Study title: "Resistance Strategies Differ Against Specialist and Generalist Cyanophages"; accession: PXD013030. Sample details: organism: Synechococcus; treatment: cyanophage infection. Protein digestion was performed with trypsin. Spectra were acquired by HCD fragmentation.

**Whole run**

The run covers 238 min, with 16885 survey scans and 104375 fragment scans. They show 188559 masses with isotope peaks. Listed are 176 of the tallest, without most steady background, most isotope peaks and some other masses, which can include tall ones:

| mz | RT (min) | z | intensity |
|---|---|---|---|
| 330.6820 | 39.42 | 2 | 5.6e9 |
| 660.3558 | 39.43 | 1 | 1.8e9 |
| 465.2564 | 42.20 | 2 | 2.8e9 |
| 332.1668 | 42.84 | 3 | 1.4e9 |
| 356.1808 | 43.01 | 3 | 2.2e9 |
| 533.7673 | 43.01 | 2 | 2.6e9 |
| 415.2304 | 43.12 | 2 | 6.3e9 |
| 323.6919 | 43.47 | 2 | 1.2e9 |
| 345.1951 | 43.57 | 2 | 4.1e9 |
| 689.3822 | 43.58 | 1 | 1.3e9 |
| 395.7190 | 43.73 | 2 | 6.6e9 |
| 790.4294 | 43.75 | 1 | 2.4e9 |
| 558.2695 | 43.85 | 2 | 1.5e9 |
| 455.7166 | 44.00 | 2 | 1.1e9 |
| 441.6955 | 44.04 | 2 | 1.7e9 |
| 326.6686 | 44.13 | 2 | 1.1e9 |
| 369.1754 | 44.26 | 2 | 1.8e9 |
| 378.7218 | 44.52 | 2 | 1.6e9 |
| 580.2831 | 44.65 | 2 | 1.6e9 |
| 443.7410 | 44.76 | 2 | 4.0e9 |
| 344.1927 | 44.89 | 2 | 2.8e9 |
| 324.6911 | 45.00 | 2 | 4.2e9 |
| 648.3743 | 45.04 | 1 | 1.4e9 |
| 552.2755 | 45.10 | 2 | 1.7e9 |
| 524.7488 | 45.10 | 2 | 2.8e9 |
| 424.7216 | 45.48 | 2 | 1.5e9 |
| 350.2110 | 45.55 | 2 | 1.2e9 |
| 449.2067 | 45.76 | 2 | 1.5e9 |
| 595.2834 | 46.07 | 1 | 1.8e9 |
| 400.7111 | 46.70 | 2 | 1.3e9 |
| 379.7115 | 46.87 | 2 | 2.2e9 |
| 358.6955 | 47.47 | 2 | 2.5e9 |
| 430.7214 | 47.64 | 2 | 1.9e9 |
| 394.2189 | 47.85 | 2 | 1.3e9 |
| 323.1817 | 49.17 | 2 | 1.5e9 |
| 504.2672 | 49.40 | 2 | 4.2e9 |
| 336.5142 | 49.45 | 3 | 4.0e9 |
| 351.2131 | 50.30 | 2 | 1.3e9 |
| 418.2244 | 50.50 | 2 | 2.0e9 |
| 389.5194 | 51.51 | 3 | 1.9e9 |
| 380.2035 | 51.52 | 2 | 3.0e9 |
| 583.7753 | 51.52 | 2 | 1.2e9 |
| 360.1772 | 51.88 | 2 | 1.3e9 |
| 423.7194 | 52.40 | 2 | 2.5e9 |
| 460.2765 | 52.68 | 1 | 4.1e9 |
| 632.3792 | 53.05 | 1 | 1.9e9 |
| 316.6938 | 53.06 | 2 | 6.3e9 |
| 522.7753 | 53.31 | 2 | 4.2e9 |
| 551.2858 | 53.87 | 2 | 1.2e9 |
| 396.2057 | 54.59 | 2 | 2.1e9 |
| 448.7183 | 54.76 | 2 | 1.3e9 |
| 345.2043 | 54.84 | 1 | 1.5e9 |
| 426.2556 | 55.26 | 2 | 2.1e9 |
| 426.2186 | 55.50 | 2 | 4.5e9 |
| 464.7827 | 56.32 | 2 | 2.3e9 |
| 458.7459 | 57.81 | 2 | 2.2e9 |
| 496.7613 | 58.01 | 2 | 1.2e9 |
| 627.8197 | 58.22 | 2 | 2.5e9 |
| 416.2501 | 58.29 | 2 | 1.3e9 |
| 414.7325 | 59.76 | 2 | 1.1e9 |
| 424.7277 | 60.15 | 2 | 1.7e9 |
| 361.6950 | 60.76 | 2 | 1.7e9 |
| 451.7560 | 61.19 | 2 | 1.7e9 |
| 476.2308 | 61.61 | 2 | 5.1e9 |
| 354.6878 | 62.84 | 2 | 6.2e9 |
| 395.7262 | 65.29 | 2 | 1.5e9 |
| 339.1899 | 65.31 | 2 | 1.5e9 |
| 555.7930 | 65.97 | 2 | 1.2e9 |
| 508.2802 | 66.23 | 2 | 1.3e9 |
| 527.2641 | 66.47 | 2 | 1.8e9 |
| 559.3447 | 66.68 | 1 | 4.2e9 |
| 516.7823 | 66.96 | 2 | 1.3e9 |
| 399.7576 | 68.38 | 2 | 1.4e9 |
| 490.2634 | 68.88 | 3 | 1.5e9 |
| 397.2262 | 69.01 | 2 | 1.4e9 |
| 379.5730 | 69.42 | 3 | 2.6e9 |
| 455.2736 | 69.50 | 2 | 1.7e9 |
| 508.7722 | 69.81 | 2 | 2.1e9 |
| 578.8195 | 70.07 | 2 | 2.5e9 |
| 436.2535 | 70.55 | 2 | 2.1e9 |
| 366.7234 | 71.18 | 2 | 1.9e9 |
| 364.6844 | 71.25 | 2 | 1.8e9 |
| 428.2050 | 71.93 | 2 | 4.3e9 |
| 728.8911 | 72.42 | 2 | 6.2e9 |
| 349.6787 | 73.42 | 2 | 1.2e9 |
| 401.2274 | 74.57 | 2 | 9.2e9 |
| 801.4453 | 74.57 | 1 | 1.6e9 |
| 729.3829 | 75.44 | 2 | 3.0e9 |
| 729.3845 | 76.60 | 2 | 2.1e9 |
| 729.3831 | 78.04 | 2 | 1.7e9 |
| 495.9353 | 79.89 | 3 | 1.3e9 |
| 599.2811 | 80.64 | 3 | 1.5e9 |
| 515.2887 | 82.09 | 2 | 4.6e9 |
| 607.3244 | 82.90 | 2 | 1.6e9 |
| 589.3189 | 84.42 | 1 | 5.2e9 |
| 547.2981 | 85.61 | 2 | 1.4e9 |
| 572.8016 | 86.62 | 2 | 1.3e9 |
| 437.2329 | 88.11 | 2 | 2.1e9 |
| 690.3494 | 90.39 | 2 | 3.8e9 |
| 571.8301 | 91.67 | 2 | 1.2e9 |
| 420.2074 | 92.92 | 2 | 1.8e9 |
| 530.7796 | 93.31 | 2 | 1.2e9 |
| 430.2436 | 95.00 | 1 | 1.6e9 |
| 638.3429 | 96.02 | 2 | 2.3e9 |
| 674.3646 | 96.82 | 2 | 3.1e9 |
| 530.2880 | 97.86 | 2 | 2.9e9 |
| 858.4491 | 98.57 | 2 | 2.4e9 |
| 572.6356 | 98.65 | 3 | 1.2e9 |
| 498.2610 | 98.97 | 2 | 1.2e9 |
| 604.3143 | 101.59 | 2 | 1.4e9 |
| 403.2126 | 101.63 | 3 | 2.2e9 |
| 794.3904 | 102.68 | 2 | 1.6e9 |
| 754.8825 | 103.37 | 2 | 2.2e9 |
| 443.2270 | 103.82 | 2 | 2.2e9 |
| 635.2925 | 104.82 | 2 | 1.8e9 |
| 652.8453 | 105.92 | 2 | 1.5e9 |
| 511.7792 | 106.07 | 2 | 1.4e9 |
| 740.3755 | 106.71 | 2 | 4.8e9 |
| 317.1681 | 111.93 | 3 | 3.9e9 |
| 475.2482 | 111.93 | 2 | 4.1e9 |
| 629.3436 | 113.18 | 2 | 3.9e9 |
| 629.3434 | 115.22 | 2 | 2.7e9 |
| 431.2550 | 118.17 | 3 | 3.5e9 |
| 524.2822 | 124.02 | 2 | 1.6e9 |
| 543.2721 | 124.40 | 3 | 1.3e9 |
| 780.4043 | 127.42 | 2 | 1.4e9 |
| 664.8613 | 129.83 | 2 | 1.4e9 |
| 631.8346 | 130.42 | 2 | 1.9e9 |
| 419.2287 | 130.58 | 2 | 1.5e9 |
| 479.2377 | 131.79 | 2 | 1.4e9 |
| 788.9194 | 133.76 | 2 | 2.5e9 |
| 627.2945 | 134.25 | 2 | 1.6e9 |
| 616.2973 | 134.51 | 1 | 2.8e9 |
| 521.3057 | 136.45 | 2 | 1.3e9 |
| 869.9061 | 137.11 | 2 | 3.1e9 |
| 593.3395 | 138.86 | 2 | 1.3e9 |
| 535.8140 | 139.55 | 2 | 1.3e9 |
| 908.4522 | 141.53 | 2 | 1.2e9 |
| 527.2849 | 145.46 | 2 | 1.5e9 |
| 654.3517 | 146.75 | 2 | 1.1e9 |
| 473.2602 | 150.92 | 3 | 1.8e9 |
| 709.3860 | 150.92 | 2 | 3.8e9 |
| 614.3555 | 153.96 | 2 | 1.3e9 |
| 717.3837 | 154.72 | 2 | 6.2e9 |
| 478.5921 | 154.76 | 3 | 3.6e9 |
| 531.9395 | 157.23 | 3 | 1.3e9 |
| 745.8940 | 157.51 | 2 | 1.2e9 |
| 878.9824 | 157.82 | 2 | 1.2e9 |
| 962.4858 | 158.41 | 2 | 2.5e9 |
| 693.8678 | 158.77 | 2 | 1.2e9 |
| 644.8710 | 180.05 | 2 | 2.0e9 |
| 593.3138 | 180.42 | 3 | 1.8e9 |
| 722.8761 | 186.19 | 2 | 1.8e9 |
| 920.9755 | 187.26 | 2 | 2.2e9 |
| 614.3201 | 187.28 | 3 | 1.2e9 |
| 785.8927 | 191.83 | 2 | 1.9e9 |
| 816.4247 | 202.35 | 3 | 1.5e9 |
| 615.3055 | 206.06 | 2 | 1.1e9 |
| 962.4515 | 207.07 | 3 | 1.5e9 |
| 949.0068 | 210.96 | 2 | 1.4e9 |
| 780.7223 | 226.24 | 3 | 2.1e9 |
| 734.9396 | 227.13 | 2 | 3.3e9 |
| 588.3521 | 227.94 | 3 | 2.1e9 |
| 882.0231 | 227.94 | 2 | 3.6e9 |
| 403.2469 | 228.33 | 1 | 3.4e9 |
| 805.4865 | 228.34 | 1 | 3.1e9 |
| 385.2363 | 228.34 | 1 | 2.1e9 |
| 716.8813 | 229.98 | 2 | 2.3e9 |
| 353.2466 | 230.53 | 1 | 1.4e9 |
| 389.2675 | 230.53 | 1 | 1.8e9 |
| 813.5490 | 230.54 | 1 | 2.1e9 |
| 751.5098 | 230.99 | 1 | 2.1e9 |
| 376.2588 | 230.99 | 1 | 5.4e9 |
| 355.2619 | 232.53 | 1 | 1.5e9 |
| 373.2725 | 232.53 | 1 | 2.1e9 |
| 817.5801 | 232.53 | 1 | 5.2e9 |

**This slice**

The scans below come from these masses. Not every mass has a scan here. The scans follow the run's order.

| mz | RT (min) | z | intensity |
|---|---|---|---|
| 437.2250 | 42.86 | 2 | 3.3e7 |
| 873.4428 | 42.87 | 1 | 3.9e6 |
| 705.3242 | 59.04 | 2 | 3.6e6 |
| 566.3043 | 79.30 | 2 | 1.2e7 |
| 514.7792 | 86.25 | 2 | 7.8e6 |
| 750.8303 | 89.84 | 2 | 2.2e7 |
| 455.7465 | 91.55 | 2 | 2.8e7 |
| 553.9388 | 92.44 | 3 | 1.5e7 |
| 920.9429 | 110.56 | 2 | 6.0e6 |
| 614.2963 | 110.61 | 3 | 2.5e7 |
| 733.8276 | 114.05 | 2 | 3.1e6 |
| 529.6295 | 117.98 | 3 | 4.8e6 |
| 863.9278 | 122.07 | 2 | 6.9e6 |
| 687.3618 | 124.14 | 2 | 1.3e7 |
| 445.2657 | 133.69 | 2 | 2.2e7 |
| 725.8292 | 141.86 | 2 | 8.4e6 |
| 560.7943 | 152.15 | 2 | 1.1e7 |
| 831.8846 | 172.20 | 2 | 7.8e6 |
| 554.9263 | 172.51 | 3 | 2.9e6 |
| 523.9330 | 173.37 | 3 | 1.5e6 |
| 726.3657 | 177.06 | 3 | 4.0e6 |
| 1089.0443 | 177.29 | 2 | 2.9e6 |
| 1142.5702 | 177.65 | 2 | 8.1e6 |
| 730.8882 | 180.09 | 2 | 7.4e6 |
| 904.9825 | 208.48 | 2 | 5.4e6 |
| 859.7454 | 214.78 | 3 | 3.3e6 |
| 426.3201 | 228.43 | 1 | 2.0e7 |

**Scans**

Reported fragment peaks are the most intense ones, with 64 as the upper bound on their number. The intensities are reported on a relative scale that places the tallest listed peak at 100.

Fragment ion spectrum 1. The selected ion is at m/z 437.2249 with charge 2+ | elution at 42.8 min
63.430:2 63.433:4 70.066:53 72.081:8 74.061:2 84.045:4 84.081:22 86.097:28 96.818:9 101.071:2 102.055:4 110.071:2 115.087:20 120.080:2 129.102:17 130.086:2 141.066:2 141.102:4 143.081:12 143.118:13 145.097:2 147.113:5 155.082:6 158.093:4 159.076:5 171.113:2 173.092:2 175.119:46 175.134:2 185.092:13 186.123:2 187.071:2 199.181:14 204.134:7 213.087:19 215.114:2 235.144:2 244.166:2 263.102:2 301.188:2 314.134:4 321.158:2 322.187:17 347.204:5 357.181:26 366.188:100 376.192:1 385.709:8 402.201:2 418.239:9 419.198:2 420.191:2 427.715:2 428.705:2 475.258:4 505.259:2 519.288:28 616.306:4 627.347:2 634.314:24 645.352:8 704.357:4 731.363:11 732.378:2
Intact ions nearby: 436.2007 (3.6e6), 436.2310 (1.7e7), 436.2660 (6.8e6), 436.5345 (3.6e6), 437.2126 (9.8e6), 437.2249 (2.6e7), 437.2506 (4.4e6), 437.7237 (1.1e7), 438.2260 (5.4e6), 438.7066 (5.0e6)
What each peak is: 70.066 = immonium P | 74.061 = immonium T | 115.087 = a2 | 143.081 = b2 | 145.097 = internal TA-CO | 155.082 = internal TA-H2O | 158.093 = y1-NH3 | 173.092 = internal TA | 175.119 = y1 | 185.092 = internal PD-CO | 213.087 = internal PD | 314.134 = internal PDT | 347.204 = y3 | 357.181 = y7-H2O²⁺ | 366.188 = y7²⁺ | 418.239 = y4 | 519.288 = y5 | 616.306 = y6-H2O | 634.314 = y6 | 731.363 = y7
Matches: {"AAPDTATAR": "near certain, 99%"}

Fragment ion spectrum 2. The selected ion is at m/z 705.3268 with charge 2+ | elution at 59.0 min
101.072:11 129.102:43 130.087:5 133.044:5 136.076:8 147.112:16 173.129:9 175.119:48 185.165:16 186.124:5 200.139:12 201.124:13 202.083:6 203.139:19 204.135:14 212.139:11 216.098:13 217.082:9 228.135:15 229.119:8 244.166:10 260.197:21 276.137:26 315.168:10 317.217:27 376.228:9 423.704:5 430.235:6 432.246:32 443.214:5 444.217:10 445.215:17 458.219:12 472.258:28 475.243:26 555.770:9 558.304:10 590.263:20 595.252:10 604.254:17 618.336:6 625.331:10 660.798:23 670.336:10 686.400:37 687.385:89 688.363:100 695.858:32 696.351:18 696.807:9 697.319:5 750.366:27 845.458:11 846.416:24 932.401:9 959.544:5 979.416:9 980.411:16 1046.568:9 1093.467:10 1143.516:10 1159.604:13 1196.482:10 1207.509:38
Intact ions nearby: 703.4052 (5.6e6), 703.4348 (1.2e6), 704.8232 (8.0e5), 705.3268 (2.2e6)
What each peak is: 133.044 = immonium C(cam) | 203.139 = y2 | 212.139 = b2-CH4SO | 276.137 = b2 | 423.704 = b8²⁺ | 472.258 = b4 | 595.252 = b11-H2O²⁺ | 604.254 = b11²⁺ | 660.798 = b12²⁺ | 696.807 = parent-NH3²⁺ | 1093.467 = b10 | 1143.516 = b11-CH4SO | 1207.509 = b11
Matches: {"KM(+15.99)PVTTGDC(+57.02)SNIA": "near certain, 98%"}

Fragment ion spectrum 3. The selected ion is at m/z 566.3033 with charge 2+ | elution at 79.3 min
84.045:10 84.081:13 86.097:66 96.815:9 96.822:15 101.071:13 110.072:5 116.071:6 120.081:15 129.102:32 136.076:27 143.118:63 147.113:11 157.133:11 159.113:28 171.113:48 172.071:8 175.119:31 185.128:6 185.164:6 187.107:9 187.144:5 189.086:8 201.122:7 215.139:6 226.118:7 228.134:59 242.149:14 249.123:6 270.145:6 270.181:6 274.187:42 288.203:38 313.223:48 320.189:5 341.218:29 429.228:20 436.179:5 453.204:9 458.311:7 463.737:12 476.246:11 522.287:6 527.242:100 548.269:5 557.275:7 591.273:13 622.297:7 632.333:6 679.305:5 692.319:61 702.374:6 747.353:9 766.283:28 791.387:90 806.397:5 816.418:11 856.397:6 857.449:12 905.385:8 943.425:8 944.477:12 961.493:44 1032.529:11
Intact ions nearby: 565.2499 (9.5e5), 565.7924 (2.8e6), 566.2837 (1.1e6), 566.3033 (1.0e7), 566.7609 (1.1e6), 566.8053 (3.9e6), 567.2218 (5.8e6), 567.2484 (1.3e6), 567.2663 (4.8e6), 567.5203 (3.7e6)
What each peak is: 86.097 = immonium L/I | 143.118 = a2 | 171.113 = b2 | 175.119 = y1 | 201.122 = internal VT | 228.134 = b3 | 242.149 = internal AGI | 270.181 = internal GIV | 274.187 = y2 | 313.223 = a4 | 341.218 = b4 | 476.246 = y4 | 591.273 = y5 | 692.319 = y6 | 791.387 = y7 | 961.493 = y9 | 1032.529 = y10
Matches: {"VAGIVTDSDVR": "near certain, 99%"}

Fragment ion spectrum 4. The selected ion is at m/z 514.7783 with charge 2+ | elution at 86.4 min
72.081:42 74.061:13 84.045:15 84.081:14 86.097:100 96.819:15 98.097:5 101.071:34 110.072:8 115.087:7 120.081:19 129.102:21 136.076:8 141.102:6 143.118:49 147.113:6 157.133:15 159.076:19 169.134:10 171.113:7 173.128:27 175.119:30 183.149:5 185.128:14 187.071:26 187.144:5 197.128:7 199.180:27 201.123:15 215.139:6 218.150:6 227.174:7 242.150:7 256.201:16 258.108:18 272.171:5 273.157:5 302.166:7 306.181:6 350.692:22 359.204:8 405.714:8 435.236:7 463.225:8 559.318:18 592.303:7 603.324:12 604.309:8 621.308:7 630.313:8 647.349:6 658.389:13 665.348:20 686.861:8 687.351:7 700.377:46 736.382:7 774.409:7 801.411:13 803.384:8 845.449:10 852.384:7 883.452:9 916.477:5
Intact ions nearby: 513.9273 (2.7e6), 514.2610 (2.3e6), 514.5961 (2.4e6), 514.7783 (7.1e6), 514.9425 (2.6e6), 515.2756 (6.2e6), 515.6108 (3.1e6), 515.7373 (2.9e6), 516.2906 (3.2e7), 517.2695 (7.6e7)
What each peak is: 84.045 = immonium Q-NH3 | 86.097 = immonium L/I | 101.071 = immonium Q | 136.076 = immonium Y | 173.128 = a2 | 175.119 = y1 | 201.123 = b2 | 302.166 = y5²⁺ | 350.692 = y6²⁺ | 435.236 = y3 | 603.324 = y5 | 700.377 = y6
Matches: {"SLQPPAPYR": "near certain, 98%"}
Looks chimeric with: DAAVSGGVFAPQQHR/3 at m/z 513.93, with 187.071 = b2 | 258.108 = b3 | 665.348 = y5 | 736.382 = y6 | 883.452 = y7

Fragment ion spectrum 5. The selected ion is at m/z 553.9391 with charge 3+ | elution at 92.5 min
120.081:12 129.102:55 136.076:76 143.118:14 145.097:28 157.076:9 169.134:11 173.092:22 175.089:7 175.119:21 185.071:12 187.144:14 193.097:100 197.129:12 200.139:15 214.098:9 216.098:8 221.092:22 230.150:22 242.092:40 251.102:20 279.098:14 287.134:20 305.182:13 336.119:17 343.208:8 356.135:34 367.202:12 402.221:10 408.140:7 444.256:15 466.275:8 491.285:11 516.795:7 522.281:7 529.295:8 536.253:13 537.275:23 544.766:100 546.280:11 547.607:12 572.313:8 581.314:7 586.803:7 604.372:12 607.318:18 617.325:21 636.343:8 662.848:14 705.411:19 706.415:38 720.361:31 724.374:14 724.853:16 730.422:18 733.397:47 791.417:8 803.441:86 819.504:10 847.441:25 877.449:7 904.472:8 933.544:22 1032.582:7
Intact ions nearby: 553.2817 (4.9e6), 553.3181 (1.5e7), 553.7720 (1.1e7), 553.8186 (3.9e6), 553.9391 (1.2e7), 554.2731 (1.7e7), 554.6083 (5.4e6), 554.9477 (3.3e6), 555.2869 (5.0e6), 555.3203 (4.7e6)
What each peak is: 136.076 = immonium Y | 175.119 = y1 | 193.097 = a2 | 221.092 = b2 | 336.119 = b3 | 343.208 = y3 | 402.221 = y7²⁺ | 408.140 = internal DYE | 444.256 = y4 | 466.275 = y8²⁺ | 516.795 = y9²⁺ | 572.313 = y10-H2O²⁺ | 581.314 = y10²⁺ | 607.318 = y5 | 662.848 = y11²⁺ | 720.361 = y12²⁺ | 803.441 = y7 | 1032.582 = y9
Matches: {"GYDYETKPVYTAPR": "near certain, 99%"}

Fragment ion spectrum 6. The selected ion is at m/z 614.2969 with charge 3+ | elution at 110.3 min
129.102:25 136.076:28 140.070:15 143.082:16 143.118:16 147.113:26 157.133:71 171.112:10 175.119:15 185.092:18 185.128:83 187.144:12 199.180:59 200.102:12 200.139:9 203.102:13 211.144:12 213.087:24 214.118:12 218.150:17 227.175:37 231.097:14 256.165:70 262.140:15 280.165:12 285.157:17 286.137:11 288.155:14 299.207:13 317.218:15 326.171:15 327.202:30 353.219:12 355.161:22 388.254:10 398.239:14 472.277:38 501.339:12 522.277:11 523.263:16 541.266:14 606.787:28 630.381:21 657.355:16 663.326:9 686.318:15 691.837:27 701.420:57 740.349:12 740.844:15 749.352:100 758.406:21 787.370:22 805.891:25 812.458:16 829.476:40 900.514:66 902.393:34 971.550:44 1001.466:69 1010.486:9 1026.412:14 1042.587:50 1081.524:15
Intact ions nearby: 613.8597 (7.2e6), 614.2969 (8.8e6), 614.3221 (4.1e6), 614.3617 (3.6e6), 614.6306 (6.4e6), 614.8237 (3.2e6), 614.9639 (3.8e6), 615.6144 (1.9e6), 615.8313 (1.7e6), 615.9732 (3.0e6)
What each peak is: 129.102 = y1-H2O | 147.113 = y1 | 203.102 = a2 | 213.087 = b2-H2O | 231.097 = b2 | 262.140 = y2 | 286.137 = internal LN(+0.98)G | 326.171 = b3-H2O | 472.277 = y4 | 541.266 = y10²⁺ | 606.787 = y11²⁺ | 657.355 = y6 | 663.326 = y12²⁺ | 691.837 = y13²⁺ | 740.349 = y14-H2O²⁺ | 740.844 = y14-NH3²⁺ | 749.352 = y14²⁺ | 758.406 = y7 | 805.891 = y15²⁺ | 1010.486 = y9 | 1081.524 = y10
Matches: {"ETLN(+0.98)GLMADHTGQPLDK": "near certain, 99%"}

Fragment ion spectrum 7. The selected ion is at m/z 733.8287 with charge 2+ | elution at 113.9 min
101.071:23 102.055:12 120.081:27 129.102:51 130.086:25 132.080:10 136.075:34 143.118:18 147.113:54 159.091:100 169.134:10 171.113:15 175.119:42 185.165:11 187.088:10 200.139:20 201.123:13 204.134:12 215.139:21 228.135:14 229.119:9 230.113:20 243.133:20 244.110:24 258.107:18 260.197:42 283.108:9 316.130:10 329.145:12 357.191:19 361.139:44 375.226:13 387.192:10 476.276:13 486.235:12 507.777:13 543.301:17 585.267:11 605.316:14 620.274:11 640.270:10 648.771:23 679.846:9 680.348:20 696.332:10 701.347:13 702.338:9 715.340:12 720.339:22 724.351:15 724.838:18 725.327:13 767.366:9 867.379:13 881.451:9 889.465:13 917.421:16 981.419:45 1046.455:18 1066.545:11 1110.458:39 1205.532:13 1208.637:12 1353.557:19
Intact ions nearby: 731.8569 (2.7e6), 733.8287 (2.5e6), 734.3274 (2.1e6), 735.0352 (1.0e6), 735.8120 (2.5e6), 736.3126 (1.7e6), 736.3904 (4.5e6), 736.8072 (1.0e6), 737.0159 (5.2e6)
What each peak is: 102.055 = immonium E | 129.102 = y1-H2O | 130.086 = y1-NH3 | 143.118 = a2 | 147.113 = y1 | 159.091 = immonium W | 171.113 = b2 | 201.123 = internal DL-CO | 229.119 = internal DL | 244.110 = internal GW | 260.197 = y2 | 316.130 = internal WE | 357.191 = b3 | 375.226 = y3 | 476.276 = y4 | 486.235 = b4 | 605.316 = y5 | 648.771 = y10²⁺ | 702.338 = y6-H2O | 720.339 = y6 | 867.379 = y7 | 917.421 = y8-CH4SO | 981.419 = y8 | 1110.458 = y9 | 1353.557 = y11
Matches: {"IGWENM(+15.99)DETDLK": "near certain, 99%"}

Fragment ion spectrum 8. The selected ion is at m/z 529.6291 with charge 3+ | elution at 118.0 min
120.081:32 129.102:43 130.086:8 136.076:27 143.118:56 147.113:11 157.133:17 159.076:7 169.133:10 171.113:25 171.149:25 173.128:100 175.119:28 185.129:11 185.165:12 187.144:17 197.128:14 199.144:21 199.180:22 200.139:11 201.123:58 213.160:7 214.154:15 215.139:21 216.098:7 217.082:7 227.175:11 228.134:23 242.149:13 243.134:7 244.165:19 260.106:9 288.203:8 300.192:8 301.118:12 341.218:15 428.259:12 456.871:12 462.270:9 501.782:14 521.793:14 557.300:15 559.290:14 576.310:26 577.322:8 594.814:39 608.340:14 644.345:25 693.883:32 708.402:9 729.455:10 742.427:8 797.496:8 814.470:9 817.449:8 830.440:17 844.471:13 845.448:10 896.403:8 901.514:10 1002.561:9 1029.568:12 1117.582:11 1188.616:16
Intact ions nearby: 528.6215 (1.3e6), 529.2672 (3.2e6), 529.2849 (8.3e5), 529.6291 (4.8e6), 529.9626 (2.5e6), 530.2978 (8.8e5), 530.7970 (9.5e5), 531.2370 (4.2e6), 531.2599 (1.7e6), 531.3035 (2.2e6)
What each peak is: 129.102 = y1-H2O | 130.086 = y1-NH3 | 147.113 = y1 | 173.128 = a2 | 200.139 = y3-NH3²⁺ | 201.123 = b2 | 300.192 = b3 | 501.782 = y9²⁺ | 559.290 = y10²⁺ | 594.814 = y11²⁺ | 644.345 = y12²⁺ | 693.883 = y13²⁺ | 729.455 = y6 | 901.514 = y8 | 1002.561 = y9 | 1117.582 = y10 | 1188.616 = y11
Matches: {"TVVVADTGDLEAIRK": "near certain, 99%"}

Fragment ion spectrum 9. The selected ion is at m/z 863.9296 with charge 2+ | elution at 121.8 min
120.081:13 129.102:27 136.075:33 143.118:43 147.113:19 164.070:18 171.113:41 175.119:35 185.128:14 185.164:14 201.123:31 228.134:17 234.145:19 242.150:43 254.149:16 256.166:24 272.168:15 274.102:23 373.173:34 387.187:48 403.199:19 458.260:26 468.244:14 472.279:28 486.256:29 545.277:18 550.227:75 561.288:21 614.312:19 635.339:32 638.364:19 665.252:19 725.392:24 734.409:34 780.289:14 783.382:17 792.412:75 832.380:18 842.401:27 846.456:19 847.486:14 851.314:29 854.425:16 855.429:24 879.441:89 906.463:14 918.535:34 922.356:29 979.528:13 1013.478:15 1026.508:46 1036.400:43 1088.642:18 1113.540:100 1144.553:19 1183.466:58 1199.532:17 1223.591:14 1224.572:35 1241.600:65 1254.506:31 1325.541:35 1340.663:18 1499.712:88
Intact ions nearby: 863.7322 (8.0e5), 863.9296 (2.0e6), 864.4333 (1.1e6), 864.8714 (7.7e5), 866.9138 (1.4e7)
What each peak is: 120.081 = immonium F | 129.102 = y1-H2O | 147.113 = y1 | 201.123 = b2 | 234.145 = y2 | 254.149 = b3-H2O | 274.102 = internal SAD | 373.173 = internal SADV | 387.187 = b4 | 458.260 = a5 | 468.244 = b5-H2O | 486.256 = b5 | 614.312 = b6 | 792.412 = y8 | 879.441 = y9 | 1026.508 = y10 | 1113.540 = y11 | 1223.591 = y12-H2O | 1224.572 = y12-NH3 | 1241.600 = y12 | 1340.663 = y13
Matches: {"LSADVQSFSPSSSSLSK": "near certain, 99%"}

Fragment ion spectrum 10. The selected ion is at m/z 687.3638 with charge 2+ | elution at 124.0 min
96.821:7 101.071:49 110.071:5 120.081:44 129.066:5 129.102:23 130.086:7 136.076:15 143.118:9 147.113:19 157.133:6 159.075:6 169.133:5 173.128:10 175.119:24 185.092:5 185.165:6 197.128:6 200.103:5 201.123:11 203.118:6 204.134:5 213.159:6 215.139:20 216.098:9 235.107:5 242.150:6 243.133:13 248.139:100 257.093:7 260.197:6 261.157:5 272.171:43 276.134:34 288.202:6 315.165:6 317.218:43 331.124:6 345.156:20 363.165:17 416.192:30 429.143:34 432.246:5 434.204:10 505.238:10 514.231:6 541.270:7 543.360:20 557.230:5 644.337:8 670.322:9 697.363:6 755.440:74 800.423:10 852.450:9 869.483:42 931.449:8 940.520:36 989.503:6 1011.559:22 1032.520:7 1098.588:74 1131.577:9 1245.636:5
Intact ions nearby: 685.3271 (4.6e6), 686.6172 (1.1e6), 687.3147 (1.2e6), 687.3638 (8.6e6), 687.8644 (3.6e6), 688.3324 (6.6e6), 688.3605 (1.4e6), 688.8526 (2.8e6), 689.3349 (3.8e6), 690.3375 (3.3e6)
What each peak is: 101.071 = a1 | 120.081 = immonium F | 129.066 = b1 | 159.075 = internal SA | 175.119 = y1 | 235.107 = internal FS | 248.139 = a2 | 276.134 = b2 | 288.202 = y2 | 345.156 = b3-H2O | 363.165 = b3 | 416.192 = b4-H2O | 434.204 = b4 | 505.238 = b5 | 543.360 = y5 | 755.440 = y7 | 852.450 = y8-NH3 | 869.483 = y8 | 940.520 = y9 | 1011.559 = y10 | 1098.588 = y11
Matches: {"(+57.02)-AFSAANPDAALIR": "likely, 80%"}

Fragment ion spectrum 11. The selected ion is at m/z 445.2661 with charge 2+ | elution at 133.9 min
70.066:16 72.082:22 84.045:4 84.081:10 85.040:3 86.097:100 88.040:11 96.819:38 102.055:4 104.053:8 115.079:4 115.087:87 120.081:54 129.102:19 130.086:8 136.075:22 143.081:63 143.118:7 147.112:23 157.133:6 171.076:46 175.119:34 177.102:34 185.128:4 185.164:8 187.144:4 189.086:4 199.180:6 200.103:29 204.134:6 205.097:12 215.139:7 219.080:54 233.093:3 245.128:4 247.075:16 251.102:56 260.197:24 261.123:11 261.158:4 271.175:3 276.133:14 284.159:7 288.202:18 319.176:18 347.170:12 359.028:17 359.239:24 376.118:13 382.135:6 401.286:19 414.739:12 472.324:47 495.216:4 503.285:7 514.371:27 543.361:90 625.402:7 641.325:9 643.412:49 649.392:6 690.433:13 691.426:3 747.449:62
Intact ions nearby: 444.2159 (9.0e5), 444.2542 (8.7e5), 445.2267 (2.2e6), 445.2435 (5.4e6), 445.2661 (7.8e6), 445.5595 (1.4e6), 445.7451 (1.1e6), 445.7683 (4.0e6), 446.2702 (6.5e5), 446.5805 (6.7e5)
What each peak is: 86.097 = immonium L/I | 115.087 = a2 | 120.081 = immonium F | 143.081 = b2 | 157.133 = internal AL-CO | 175.119 = y1 | 177.102 = internal GF-CO | 185.128 = internal AL | 200.103 = b3 | 205.097 = internal GF | 271.175 = y2-NH3 | 276.133 = internal AGF | 288.202 = y2 | 319.176 = a4 | 347.170 = b4 | 359.239 = y3 | 472.324 = y4 | 543.361 = y5 | 690.433 = y6 | 747.449 = y7
Matches: {"AAGFALALR": "near certain, 99%"}
Looks chimeric with: DMEIILR/2 at m/z 445.24, with 247.075 = b2 | 376.118 = b3 | 401.286 = y3 | 514.371 = y4 | 643.412 = y5

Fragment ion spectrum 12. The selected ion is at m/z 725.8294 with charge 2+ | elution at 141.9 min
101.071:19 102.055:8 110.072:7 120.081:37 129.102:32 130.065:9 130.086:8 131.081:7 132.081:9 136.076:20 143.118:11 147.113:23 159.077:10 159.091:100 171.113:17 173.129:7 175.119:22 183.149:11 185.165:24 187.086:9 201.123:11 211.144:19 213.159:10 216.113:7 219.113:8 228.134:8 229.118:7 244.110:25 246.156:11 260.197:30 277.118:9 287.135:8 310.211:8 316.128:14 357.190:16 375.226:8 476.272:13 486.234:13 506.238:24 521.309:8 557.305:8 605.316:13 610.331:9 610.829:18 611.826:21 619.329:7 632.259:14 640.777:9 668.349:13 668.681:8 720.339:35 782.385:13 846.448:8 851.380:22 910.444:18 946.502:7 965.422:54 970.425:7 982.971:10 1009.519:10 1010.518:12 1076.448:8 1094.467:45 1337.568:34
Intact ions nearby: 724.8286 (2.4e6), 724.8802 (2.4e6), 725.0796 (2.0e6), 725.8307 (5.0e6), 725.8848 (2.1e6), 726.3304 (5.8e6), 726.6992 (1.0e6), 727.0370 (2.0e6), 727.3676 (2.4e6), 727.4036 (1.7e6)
Relative to scan 7, this peptide measures about 16.00 Da lighter. The peaks in common include that scan's b3, b4, y1, y2, y3, y4, y5 and y6. Shifted by that mass, divided by the ion's charge: that scan's y7 to 851.380, y8 to 965.422, y9 to 1094.467, y10²⁺ to 640.777, y11 to 1337.568.
What each peak is: 102.055 = immonium E | 129.102 = y1-H2O | 130.086 = y1-NH3 | 143.118 = a2 | 147.113 = y1 | 159.091 = immonium W | 171.113 = b2 | 201.123 = internal DL-CO | 216.113 = internal GW-CO | 229.118 = internal DL | 244.110 = internal GW | 260.197 = y2 | 316.128 = internal WE | 357.190 = b3 | 375.226 = y3 | 476.272 = y4 | 486.234 = b4 | 605.316 = y5 | 632.259 = y10-NH3²⁺ | 640.777 = y10²⁺ | 720.339 = y6 | 851.380 = y7 | 965.422 = y8 | 1094.467 = y9 | 1337.568 = y11
Matches: {"IGWENMDETDLK": "near certain, 99%"}

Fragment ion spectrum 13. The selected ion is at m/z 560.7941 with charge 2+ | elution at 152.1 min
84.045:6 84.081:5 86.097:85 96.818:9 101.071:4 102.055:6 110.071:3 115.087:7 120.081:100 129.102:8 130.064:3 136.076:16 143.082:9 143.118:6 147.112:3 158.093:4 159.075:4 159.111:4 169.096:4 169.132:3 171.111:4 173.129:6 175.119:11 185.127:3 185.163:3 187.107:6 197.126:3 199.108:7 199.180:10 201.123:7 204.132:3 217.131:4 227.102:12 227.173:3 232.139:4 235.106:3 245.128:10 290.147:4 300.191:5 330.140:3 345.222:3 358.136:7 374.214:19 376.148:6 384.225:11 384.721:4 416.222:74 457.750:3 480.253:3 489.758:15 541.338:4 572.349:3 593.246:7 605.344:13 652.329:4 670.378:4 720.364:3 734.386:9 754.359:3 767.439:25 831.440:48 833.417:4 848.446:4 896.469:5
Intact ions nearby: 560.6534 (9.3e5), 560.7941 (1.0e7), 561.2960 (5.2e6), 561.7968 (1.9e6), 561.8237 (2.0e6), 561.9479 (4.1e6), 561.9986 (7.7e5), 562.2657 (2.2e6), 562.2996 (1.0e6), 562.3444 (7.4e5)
What each peak is: 84.045 = immonium E-H2O | 86.097 = immonium L/I | 102.055 = immonium E | 115.087 = a2 | 120.081 = immonium F | 143.082 = b2 | 143.118 = internal LG-CO | 158.093 = y1-NH3 | 171.111 = internal LG | 175.119 = y1 | 199.108 = internal PE-CO | 227.102 = internal PE | 232.139 = y2 | 245.128 = internal FP | 290.147 = b3 | 345.222 = y3 | 374.214 = internal LM(+15.99)L | 384.225 = y7-CH4SO²⁺ | 416.222 = y7²⁺ | 489.758 = y8²⁺ | 605.344 = y5 | 734.386 = y6 | 767.439 = y7-CH4SO | 831.440 = y7
Matches: {"AAFPELM(+15.99)LGR": "near certain, 99%"}

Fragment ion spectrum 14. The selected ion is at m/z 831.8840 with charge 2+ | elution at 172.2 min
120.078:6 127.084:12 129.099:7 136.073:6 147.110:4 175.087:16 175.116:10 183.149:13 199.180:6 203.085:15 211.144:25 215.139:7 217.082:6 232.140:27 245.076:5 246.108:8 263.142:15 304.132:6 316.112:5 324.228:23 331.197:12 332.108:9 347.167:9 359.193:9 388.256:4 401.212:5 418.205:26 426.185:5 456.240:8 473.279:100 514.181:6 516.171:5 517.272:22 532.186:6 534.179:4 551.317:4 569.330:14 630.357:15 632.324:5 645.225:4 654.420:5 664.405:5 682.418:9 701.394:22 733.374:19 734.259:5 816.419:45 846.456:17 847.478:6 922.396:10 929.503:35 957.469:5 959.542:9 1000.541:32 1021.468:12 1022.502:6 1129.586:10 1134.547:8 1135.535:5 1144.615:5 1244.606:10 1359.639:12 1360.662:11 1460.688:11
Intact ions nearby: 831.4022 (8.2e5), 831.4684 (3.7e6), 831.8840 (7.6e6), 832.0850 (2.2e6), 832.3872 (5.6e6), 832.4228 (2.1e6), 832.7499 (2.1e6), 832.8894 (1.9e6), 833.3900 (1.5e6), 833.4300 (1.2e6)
What each peak is: 203.085 = b2 | 217.082 = internal TD | 232.140 = y2 | 245.076 = internal DE | 304.132 = b3 | 316.112 = internal DEA | 332.108 = internal TDD | 347.167 = y3 | 418.205 = y4 | 516.171 = b5-H2O | 517.272 = y5 | 630.357 = y6 | 701.394 = y7 | 734.259 = b7 | 816.419 = y8 | 929.503 = y9 | 1000.541 = y10 | 1129.586 = y11 | 1244.606 = y12 | 1359.639 = y13 | 1460.688 = y14
Matches: {"AMTDDEALDALVADGR": "near certain, 99%"}

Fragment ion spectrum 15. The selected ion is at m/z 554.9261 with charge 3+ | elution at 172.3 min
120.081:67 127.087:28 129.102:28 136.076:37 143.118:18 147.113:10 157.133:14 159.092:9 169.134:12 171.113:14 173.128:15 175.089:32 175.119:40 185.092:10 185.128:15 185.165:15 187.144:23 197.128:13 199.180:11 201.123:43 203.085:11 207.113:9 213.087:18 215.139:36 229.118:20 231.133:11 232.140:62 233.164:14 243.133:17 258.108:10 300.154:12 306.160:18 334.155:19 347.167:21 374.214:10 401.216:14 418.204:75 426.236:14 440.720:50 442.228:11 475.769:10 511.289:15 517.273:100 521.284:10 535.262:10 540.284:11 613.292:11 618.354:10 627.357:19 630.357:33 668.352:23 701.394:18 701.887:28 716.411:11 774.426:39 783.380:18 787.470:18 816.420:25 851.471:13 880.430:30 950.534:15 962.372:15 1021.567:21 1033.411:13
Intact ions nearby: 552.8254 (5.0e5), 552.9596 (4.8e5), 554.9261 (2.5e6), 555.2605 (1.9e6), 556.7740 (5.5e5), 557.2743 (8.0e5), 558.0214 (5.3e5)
Same neutral mass as scan 14, in a different charge state and at about the same time. The peaks in common include that scan's b2, y2, y3, y4, y5, y6, y7 and y8.
What each peak is: 175.089 = a2 | 175.119 = y1 | 203.085 = b2 | 232.140 = y2 | 300.154 = internal ALD | 347.167 = y3 | 418.204 = y4 | 517.273 = y5 | 630.357 = y6 | 701.394 = y7 | 816.420 = y8 | 962.372 = b9 | 1033.411 = b10
Matches: {"AMTDDEALDALVADGR": "near certain, 99%"}

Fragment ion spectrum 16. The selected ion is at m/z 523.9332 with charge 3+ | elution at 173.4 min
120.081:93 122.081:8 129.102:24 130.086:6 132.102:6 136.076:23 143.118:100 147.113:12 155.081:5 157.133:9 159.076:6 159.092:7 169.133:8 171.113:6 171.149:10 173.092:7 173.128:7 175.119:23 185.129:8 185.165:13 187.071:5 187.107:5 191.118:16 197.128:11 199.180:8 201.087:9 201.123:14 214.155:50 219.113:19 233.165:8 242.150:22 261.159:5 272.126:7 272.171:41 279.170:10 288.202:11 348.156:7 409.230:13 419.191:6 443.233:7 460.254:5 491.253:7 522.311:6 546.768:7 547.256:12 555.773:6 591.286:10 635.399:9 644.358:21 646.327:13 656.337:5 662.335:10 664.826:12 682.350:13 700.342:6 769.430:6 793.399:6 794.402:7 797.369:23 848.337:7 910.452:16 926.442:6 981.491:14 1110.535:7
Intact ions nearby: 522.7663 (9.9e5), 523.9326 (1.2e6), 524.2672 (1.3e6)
What each peak is: 120.081 = immonium F | 143.118 = a1 | 157.133 = internal AL-CO | 171.113 = b1 | 173.092 = internal AE-CO | 175.119 = y1 | 185.129 = internal AL | 191.118 = internal AF-CO | 201.087 = internal AE | 214.155 = a2 | 219.113 = internal AF | 242.150 = b2 | 272.126 = internal AEA | 272.171 = y2 | 348.156 = internal FAE | 409.230 = y3 | 419.191 = internal AFAE | 460.254 = b4 | 491.253 = y8²⁺ | 522.311 = y4 | 546.768 = y9-H2O²⁺ | 547.256 = y9-NH3²⁺ | 555.773 = y9²⁺ | 591.286 = y10²⁺ | 664.826 = y11²⁺ | 682.350 = y5 | 700.342 = y12²⁺ | 797.369 = y6 | 910.452 = y7 | 981.491 = y8 | 1110.535 = y9
Matches: {"(+57.02)-LAFAEALDC(+57.02)LHPR": "very likely, 85%"}

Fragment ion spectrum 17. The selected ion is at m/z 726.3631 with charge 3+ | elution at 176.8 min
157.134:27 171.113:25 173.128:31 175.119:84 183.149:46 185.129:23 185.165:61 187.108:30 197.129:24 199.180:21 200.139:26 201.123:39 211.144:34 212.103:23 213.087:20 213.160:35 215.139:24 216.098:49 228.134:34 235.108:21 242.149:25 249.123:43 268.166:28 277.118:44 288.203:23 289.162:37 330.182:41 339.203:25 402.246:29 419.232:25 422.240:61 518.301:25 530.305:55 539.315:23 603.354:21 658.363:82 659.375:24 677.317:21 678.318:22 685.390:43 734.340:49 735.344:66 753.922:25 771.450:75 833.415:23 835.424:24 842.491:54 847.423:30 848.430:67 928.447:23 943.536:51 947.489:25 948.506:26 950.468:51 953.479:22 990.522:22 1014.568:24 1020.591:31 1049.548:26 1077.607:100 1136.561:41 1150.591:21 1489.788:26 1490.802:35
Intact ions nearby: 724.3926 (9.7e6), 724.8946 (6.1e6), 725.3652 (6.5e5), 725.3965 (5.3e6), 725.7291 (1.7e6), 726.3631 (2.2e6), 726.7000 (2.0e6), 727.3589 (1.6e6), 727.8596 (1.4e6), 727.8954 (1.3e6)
What each peak is: 175.119 = y1 | 235.108 = b2 | 289.162 = y2 | 330.182 = b3-H2O | 402.246 = y3 | 419.232 = b4 | 518.301 = b5 | 530.305 = y4 | 658.363 = y5 | 771.450 = y6 | 842.491 = y7 | 943.536 = y8 | 1014.568 = y9
Matches: {"FSLAVSGEGADEATALQQLNR": "near certain, 99%"}

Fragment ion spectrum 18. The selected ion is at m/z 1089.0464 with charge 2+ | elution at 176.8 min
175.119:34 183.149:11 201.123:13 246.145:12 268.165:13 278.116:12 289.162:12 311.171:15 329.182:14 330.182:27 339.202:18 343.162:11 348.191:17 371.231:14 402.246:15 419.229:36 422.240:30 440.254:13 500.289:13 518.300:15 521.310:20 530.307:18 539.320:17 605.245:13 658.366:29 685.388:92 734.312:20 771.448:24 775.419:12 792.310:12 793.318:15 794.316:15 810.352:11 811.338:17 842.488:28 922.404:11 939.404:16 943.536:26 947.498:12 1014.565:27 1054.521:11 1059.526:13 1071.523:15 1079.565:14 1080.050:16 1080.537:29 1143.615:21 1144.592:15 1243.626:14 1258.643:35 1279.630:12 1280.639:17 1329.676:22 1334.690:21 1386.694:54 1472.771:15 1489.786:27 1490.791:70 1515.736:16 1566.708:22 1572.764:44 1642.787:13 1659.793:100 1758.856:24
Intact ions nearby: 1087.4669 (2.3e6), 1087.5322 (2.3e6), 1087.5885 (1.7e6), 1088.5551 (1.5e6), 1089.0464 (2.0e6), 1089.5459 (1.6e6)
Same neutral mass as scan 17, at another charge and at about the same time. Shared peaks include that scan's y2, y3, y4, y5, y6, y7, y8 and y9.
What each peak is: 175.119 = y1 | 201.123 = internal SL | 289.162 = y2 | 330.182 = b3-H2O | 348.191 = b3 | 371.231 = internal SLAV | 402.246 = y3 | 419.229 = b4 | 500.289 = b5-H2O | 518.300 = b5 | 530.307 = y4 | 658.366 = y5 | 771.448 = y6 | 842.488 = y7 | 943.536 = y8 | 1014.565 = y9 | 1080.050 = parent-H2O²⁺ | 1080.537 = parent-NH3²⁺ | 1143.615 = y10 | 1258.643 = y11 | 1329.676 = y12 | 1386.694 = y13 | 1515.736 = y14 | 1572.764 = y15 | 1642.787 = y16-NH3 | 1659.793 = y16 | 1758.856 = y17
Matches: {"FSLAVSGEGADEATALQQLNR": "near certain, 99%"}

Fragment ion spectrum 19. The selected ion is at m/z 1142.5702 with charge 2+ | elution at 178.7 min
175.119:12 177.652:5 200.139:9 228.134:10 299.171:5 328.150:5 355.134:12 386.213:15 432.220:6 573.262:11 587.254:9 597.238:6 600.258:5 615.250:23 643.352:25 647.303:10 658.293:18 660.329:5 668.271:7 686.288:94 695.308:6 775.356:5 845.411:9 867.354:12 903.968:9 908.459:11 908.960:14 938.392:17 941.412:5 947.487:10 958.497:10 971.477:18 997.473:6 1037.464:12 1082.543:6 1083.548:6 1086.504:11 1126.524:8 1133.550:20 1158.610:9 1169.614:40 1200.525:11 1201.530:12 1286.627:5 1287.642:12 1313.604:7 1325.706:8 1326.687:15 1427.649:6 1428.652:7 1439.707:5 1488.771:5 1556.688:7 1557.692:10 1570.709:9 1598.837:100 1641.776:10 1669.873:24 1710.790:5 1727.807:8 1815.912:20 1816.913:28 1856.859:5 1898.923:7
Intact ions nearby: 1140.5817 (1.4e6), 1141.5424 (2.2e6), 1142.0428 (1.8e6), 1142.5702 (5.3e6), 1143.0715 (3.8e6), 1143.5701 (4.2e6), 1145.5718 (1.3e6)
What each peak is: 175.119 = y1 | 386.213 = y3 | 587.254 = a6 | 597.238 = b6-H2O | 615.250 = b6 | 643.352 = y6 | 658.293 = a7 | 686.288 = b7 | 845.411 = y8 | 903.968 = y17²⁺ | 947.487 = y18²⁺ | 958.497 = y9 | 997.473 = b10 | 1126.524 = b11 | 1133.550 = parent-H2O²⁺ | 1158.610 = y11 | 1287.642 = y12 | 1439.707 = b14 | 1598.837 = y15 | 1641.776 = b16 | 1669.873 = y16 | 1710.790 = b17-H2O | 1898.923 = b19
Matches: {"FGGESHAPTLETVLSDSGLPNR": "very likely, 90%"}

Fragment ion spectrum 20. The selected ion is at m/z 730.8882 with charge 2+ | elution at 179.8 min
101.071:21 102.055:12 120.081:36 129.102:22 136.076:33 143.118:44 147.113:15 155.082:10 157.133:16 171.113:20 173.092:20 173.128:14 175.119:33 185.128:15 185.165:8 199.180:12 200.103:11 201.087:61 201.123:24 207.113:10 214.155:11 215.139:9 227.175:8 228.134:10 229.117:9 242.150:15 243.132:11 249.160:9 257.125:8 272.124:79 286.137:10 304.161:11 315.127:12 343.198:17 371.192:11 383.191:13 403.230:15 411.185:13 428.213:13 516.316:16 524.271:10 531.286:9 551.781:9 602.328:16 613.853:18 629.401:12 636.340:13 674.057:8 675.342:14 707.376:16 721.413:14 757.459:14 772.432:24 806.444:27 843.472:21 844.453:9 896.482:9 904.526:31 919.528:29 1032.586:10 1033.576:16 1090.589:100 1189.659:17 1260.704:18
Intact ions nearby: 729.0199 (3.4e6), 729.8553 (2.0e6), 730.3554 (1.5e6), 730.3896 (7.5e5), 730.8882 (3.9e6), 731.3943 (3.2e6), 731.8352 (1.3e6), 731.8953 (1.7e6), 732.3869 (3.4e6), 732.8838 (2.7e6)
What each peak is: 101.071 = immonium Q | 102.055 = immonium E | 120.081 = immonium F | 143.118 = internal AV-CO | 171.113 = internal AV | 173.092 = a2 | 175.119 = y1 | 199.180 = internal LL-CO | 201.087 = b2 | 201.123 = internal VE-CO | 214.155 = internal QL-CO | 227.175 = internal LL | 228.134 = internal AVG | 229.117 = internal VE | 242.150 = internal QL | 272.124 = b3 | 286.137 = internal VGE | 304.161 = y2 | 343.198 = a4 | 371.192 = b4 | 403.230 = y3 | 428.213 = b5 | 516.316 = y4 | 629.401 = y5 | 757.459 = y6 | 904.526 = y7 | 1033.576 = y8 | 1090.589 = y9 | 1189.659 = y10 | 1260.704 = y11
Matches: {"AEAVGEFQLLVER": "near certain, 99%"}

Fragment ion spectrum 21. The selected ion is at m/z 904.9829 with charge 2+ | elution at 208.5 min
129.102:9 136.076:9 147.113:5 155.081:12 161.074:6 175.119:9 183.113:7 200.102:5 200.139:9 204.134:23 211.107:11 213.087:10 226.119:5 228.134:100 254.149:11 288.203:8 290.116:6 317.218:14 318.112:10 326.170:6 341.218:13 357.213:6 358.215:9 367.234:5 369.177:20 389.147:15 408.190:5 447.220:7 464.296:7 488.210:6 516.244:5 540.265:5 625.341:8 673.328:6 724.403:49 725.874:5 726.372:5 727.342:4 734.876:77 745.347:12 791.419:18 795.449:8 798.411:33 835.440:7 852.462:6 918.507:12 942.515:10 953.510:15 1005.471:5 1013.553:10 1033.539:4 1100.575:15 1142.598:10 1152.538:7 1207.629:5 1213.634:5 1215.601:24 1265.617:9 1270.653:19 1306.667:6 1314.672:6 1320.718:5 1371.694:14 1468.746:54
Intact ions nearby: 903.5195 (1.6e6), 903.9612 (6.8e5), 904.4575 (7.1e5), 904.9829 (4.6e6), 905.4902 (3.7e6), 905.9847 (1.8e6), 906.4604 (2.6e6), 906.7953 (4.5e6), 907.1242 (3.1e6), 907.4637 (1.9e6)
What each peak is: 129.102 = y1-H2O | 136.076 = immonium Y | 147.113 = y1 | 155.081 = internal PG | 200.139 = a2 | 204.134 = y2 | 211.107 = b2-NH3 | 226.119 = internal QP | 228.134 = b2 | 254.149 = internal PGV | 317.218 = y3 | 341.218 = b3 | 367.234 = internal LPGV | 369.177 = internal PGVD | 408.190 = internal PYF | 516.244 = internal PGVDF | 724.403 = y6 | 725.874 = y13-H2O²⁺ | 726.372 = y13-H2O²⁺ iso1 | 734.876 = y13²⁺ | 791.419 = y14²⁺ | 835.440 = y7-NH3 | 852.462 = y7 | 953.510 = y8 | 1100.575 = y9 | 1215.601 = y10 | 1314.672 = y11 | 1371.694 = y12 | 1468.746 = y13
Matches: {"LNLPGVDFTQPYFIGK": "near certain, 99%"}
Looks chimeric with: VDPDLGAEAFAVAEHLR/2 at m/z 905.46, with 175.119 = y1 | 288.203 = y2 | 540.265 = b5 | 625.341 = y5 | 795.449 = y7 | 942.515 = y8 | 1013.553 = y9 | 1142.598 = y10 | 1213.634 = y11 | 1270.653 = y12

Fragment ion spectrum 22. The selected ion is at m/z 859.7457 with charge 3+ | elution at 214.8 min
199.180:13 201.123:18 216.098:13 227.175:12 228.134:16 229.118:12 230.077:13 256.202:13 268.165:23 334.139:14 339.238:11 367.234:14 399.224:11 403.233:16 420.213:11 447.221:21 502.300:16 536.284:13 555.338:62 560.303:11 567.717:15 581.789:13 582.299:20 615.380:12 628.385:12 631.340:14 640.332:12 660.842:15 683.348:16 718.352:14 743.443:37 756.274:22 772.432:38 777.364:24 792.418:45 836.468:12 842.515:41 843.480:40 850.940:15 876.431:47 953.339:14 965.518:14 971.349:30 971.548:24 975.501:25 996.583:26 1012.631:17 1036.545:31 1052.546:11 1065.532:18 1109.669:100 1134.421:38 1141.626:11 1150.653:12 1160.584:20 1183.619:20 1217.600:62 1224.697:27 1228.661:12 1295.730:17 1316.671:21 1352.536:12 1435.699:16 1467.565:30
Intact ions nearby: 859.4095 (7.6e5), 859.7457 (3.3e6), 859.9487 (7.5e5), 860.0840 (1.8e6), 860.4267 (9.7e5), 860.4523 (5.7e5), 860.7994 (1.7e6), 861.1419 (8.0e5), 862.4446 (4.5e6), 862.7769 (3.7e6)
What each peak is: 268.165 = internal PGL | 334.139 = internal FAD | 367.234 = internal PGLV | 403.233 = y3 | 502.300 = y4 | 555.338 = y10²⁺ | 567.717 = b10²⁺ | 615.380 = y5 | 743.443 = y6 | 756.274 = b7 | 842.515 = y7 | 1012.631 = y9 | 1052.546 = y19-H2O²⁺ | 1109.669 = y10 | 1134.421 = b10 | 1224.697 = y11 | 1295.730 = y12 | 1352.536 = b12 | 1467.565 = b13
Matches: {"SDDHSDVSQYFADPGLVQLVVER via the M+1 peak": "near certain, 99%"}

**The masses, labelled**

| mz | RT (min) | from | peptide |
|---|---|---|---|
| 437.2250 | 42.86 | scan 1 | AAPDTATAR |
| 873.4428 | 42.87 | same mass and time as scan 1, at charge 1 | AAPDTATAR |
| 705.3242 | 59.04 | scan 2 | KM(+15.99)PVTTGDC(+57.02)SNIA |
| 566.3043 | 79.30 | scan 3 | VAGIVTDSDVR |
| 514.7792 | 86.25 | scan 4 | SLQPPAPYR |
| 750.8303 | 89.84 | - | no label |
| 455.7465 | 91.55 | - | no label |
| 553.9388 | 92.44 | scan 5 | GYDYETKPVYTAPR |
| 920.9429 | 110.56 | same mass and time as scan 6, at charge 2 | ETLN(+0.98)GLMADHTGQPLDK |
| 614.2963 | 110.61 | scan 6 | ETLN(+0.98)GLMADHTGQPLDK |
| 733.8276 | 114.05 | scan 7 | IGWENM(+15.99)DETDLK |
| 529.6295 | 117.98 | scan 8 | TVVVADTGDLEAIRK |
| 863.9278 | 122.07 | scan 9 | LSADVQSFSPSSSSLSK |
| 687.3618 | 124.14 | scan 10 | (+57.02)-AFSAANPDAALIR (uncertain) |
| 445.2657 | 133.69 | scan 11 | AAGFALALR |
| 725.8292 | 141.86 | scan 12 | IGWENMDETDLK |
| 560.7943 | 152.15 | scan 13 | AAFPELM(+15.99)LGR |
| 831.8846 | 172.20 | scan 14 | AMTDDEALDALVADGR |
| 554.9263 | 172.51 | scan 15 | AMTDDEALDALVADGR |
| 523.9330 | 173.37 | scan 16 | (+57.02)-LAFAEALDC(+57.02)LHPR |
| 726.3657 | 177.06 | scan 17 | FSLAVSGEGADEATALQQLNR |
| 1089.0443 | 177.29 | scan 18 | FSLAVSGEGADEATALQQLNR |
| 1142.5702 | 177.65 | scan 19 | FGGESHAPTLETVLSDSGLPNR |
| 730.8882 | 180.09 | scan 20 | AEAVGEFQLLVER |
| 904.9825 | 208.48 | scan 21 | LNLPGVDFTQPYFIGK |
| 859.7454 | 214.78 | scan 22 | SDDHSDVSQYFADPGLVQLVVER via the M+1 peak |
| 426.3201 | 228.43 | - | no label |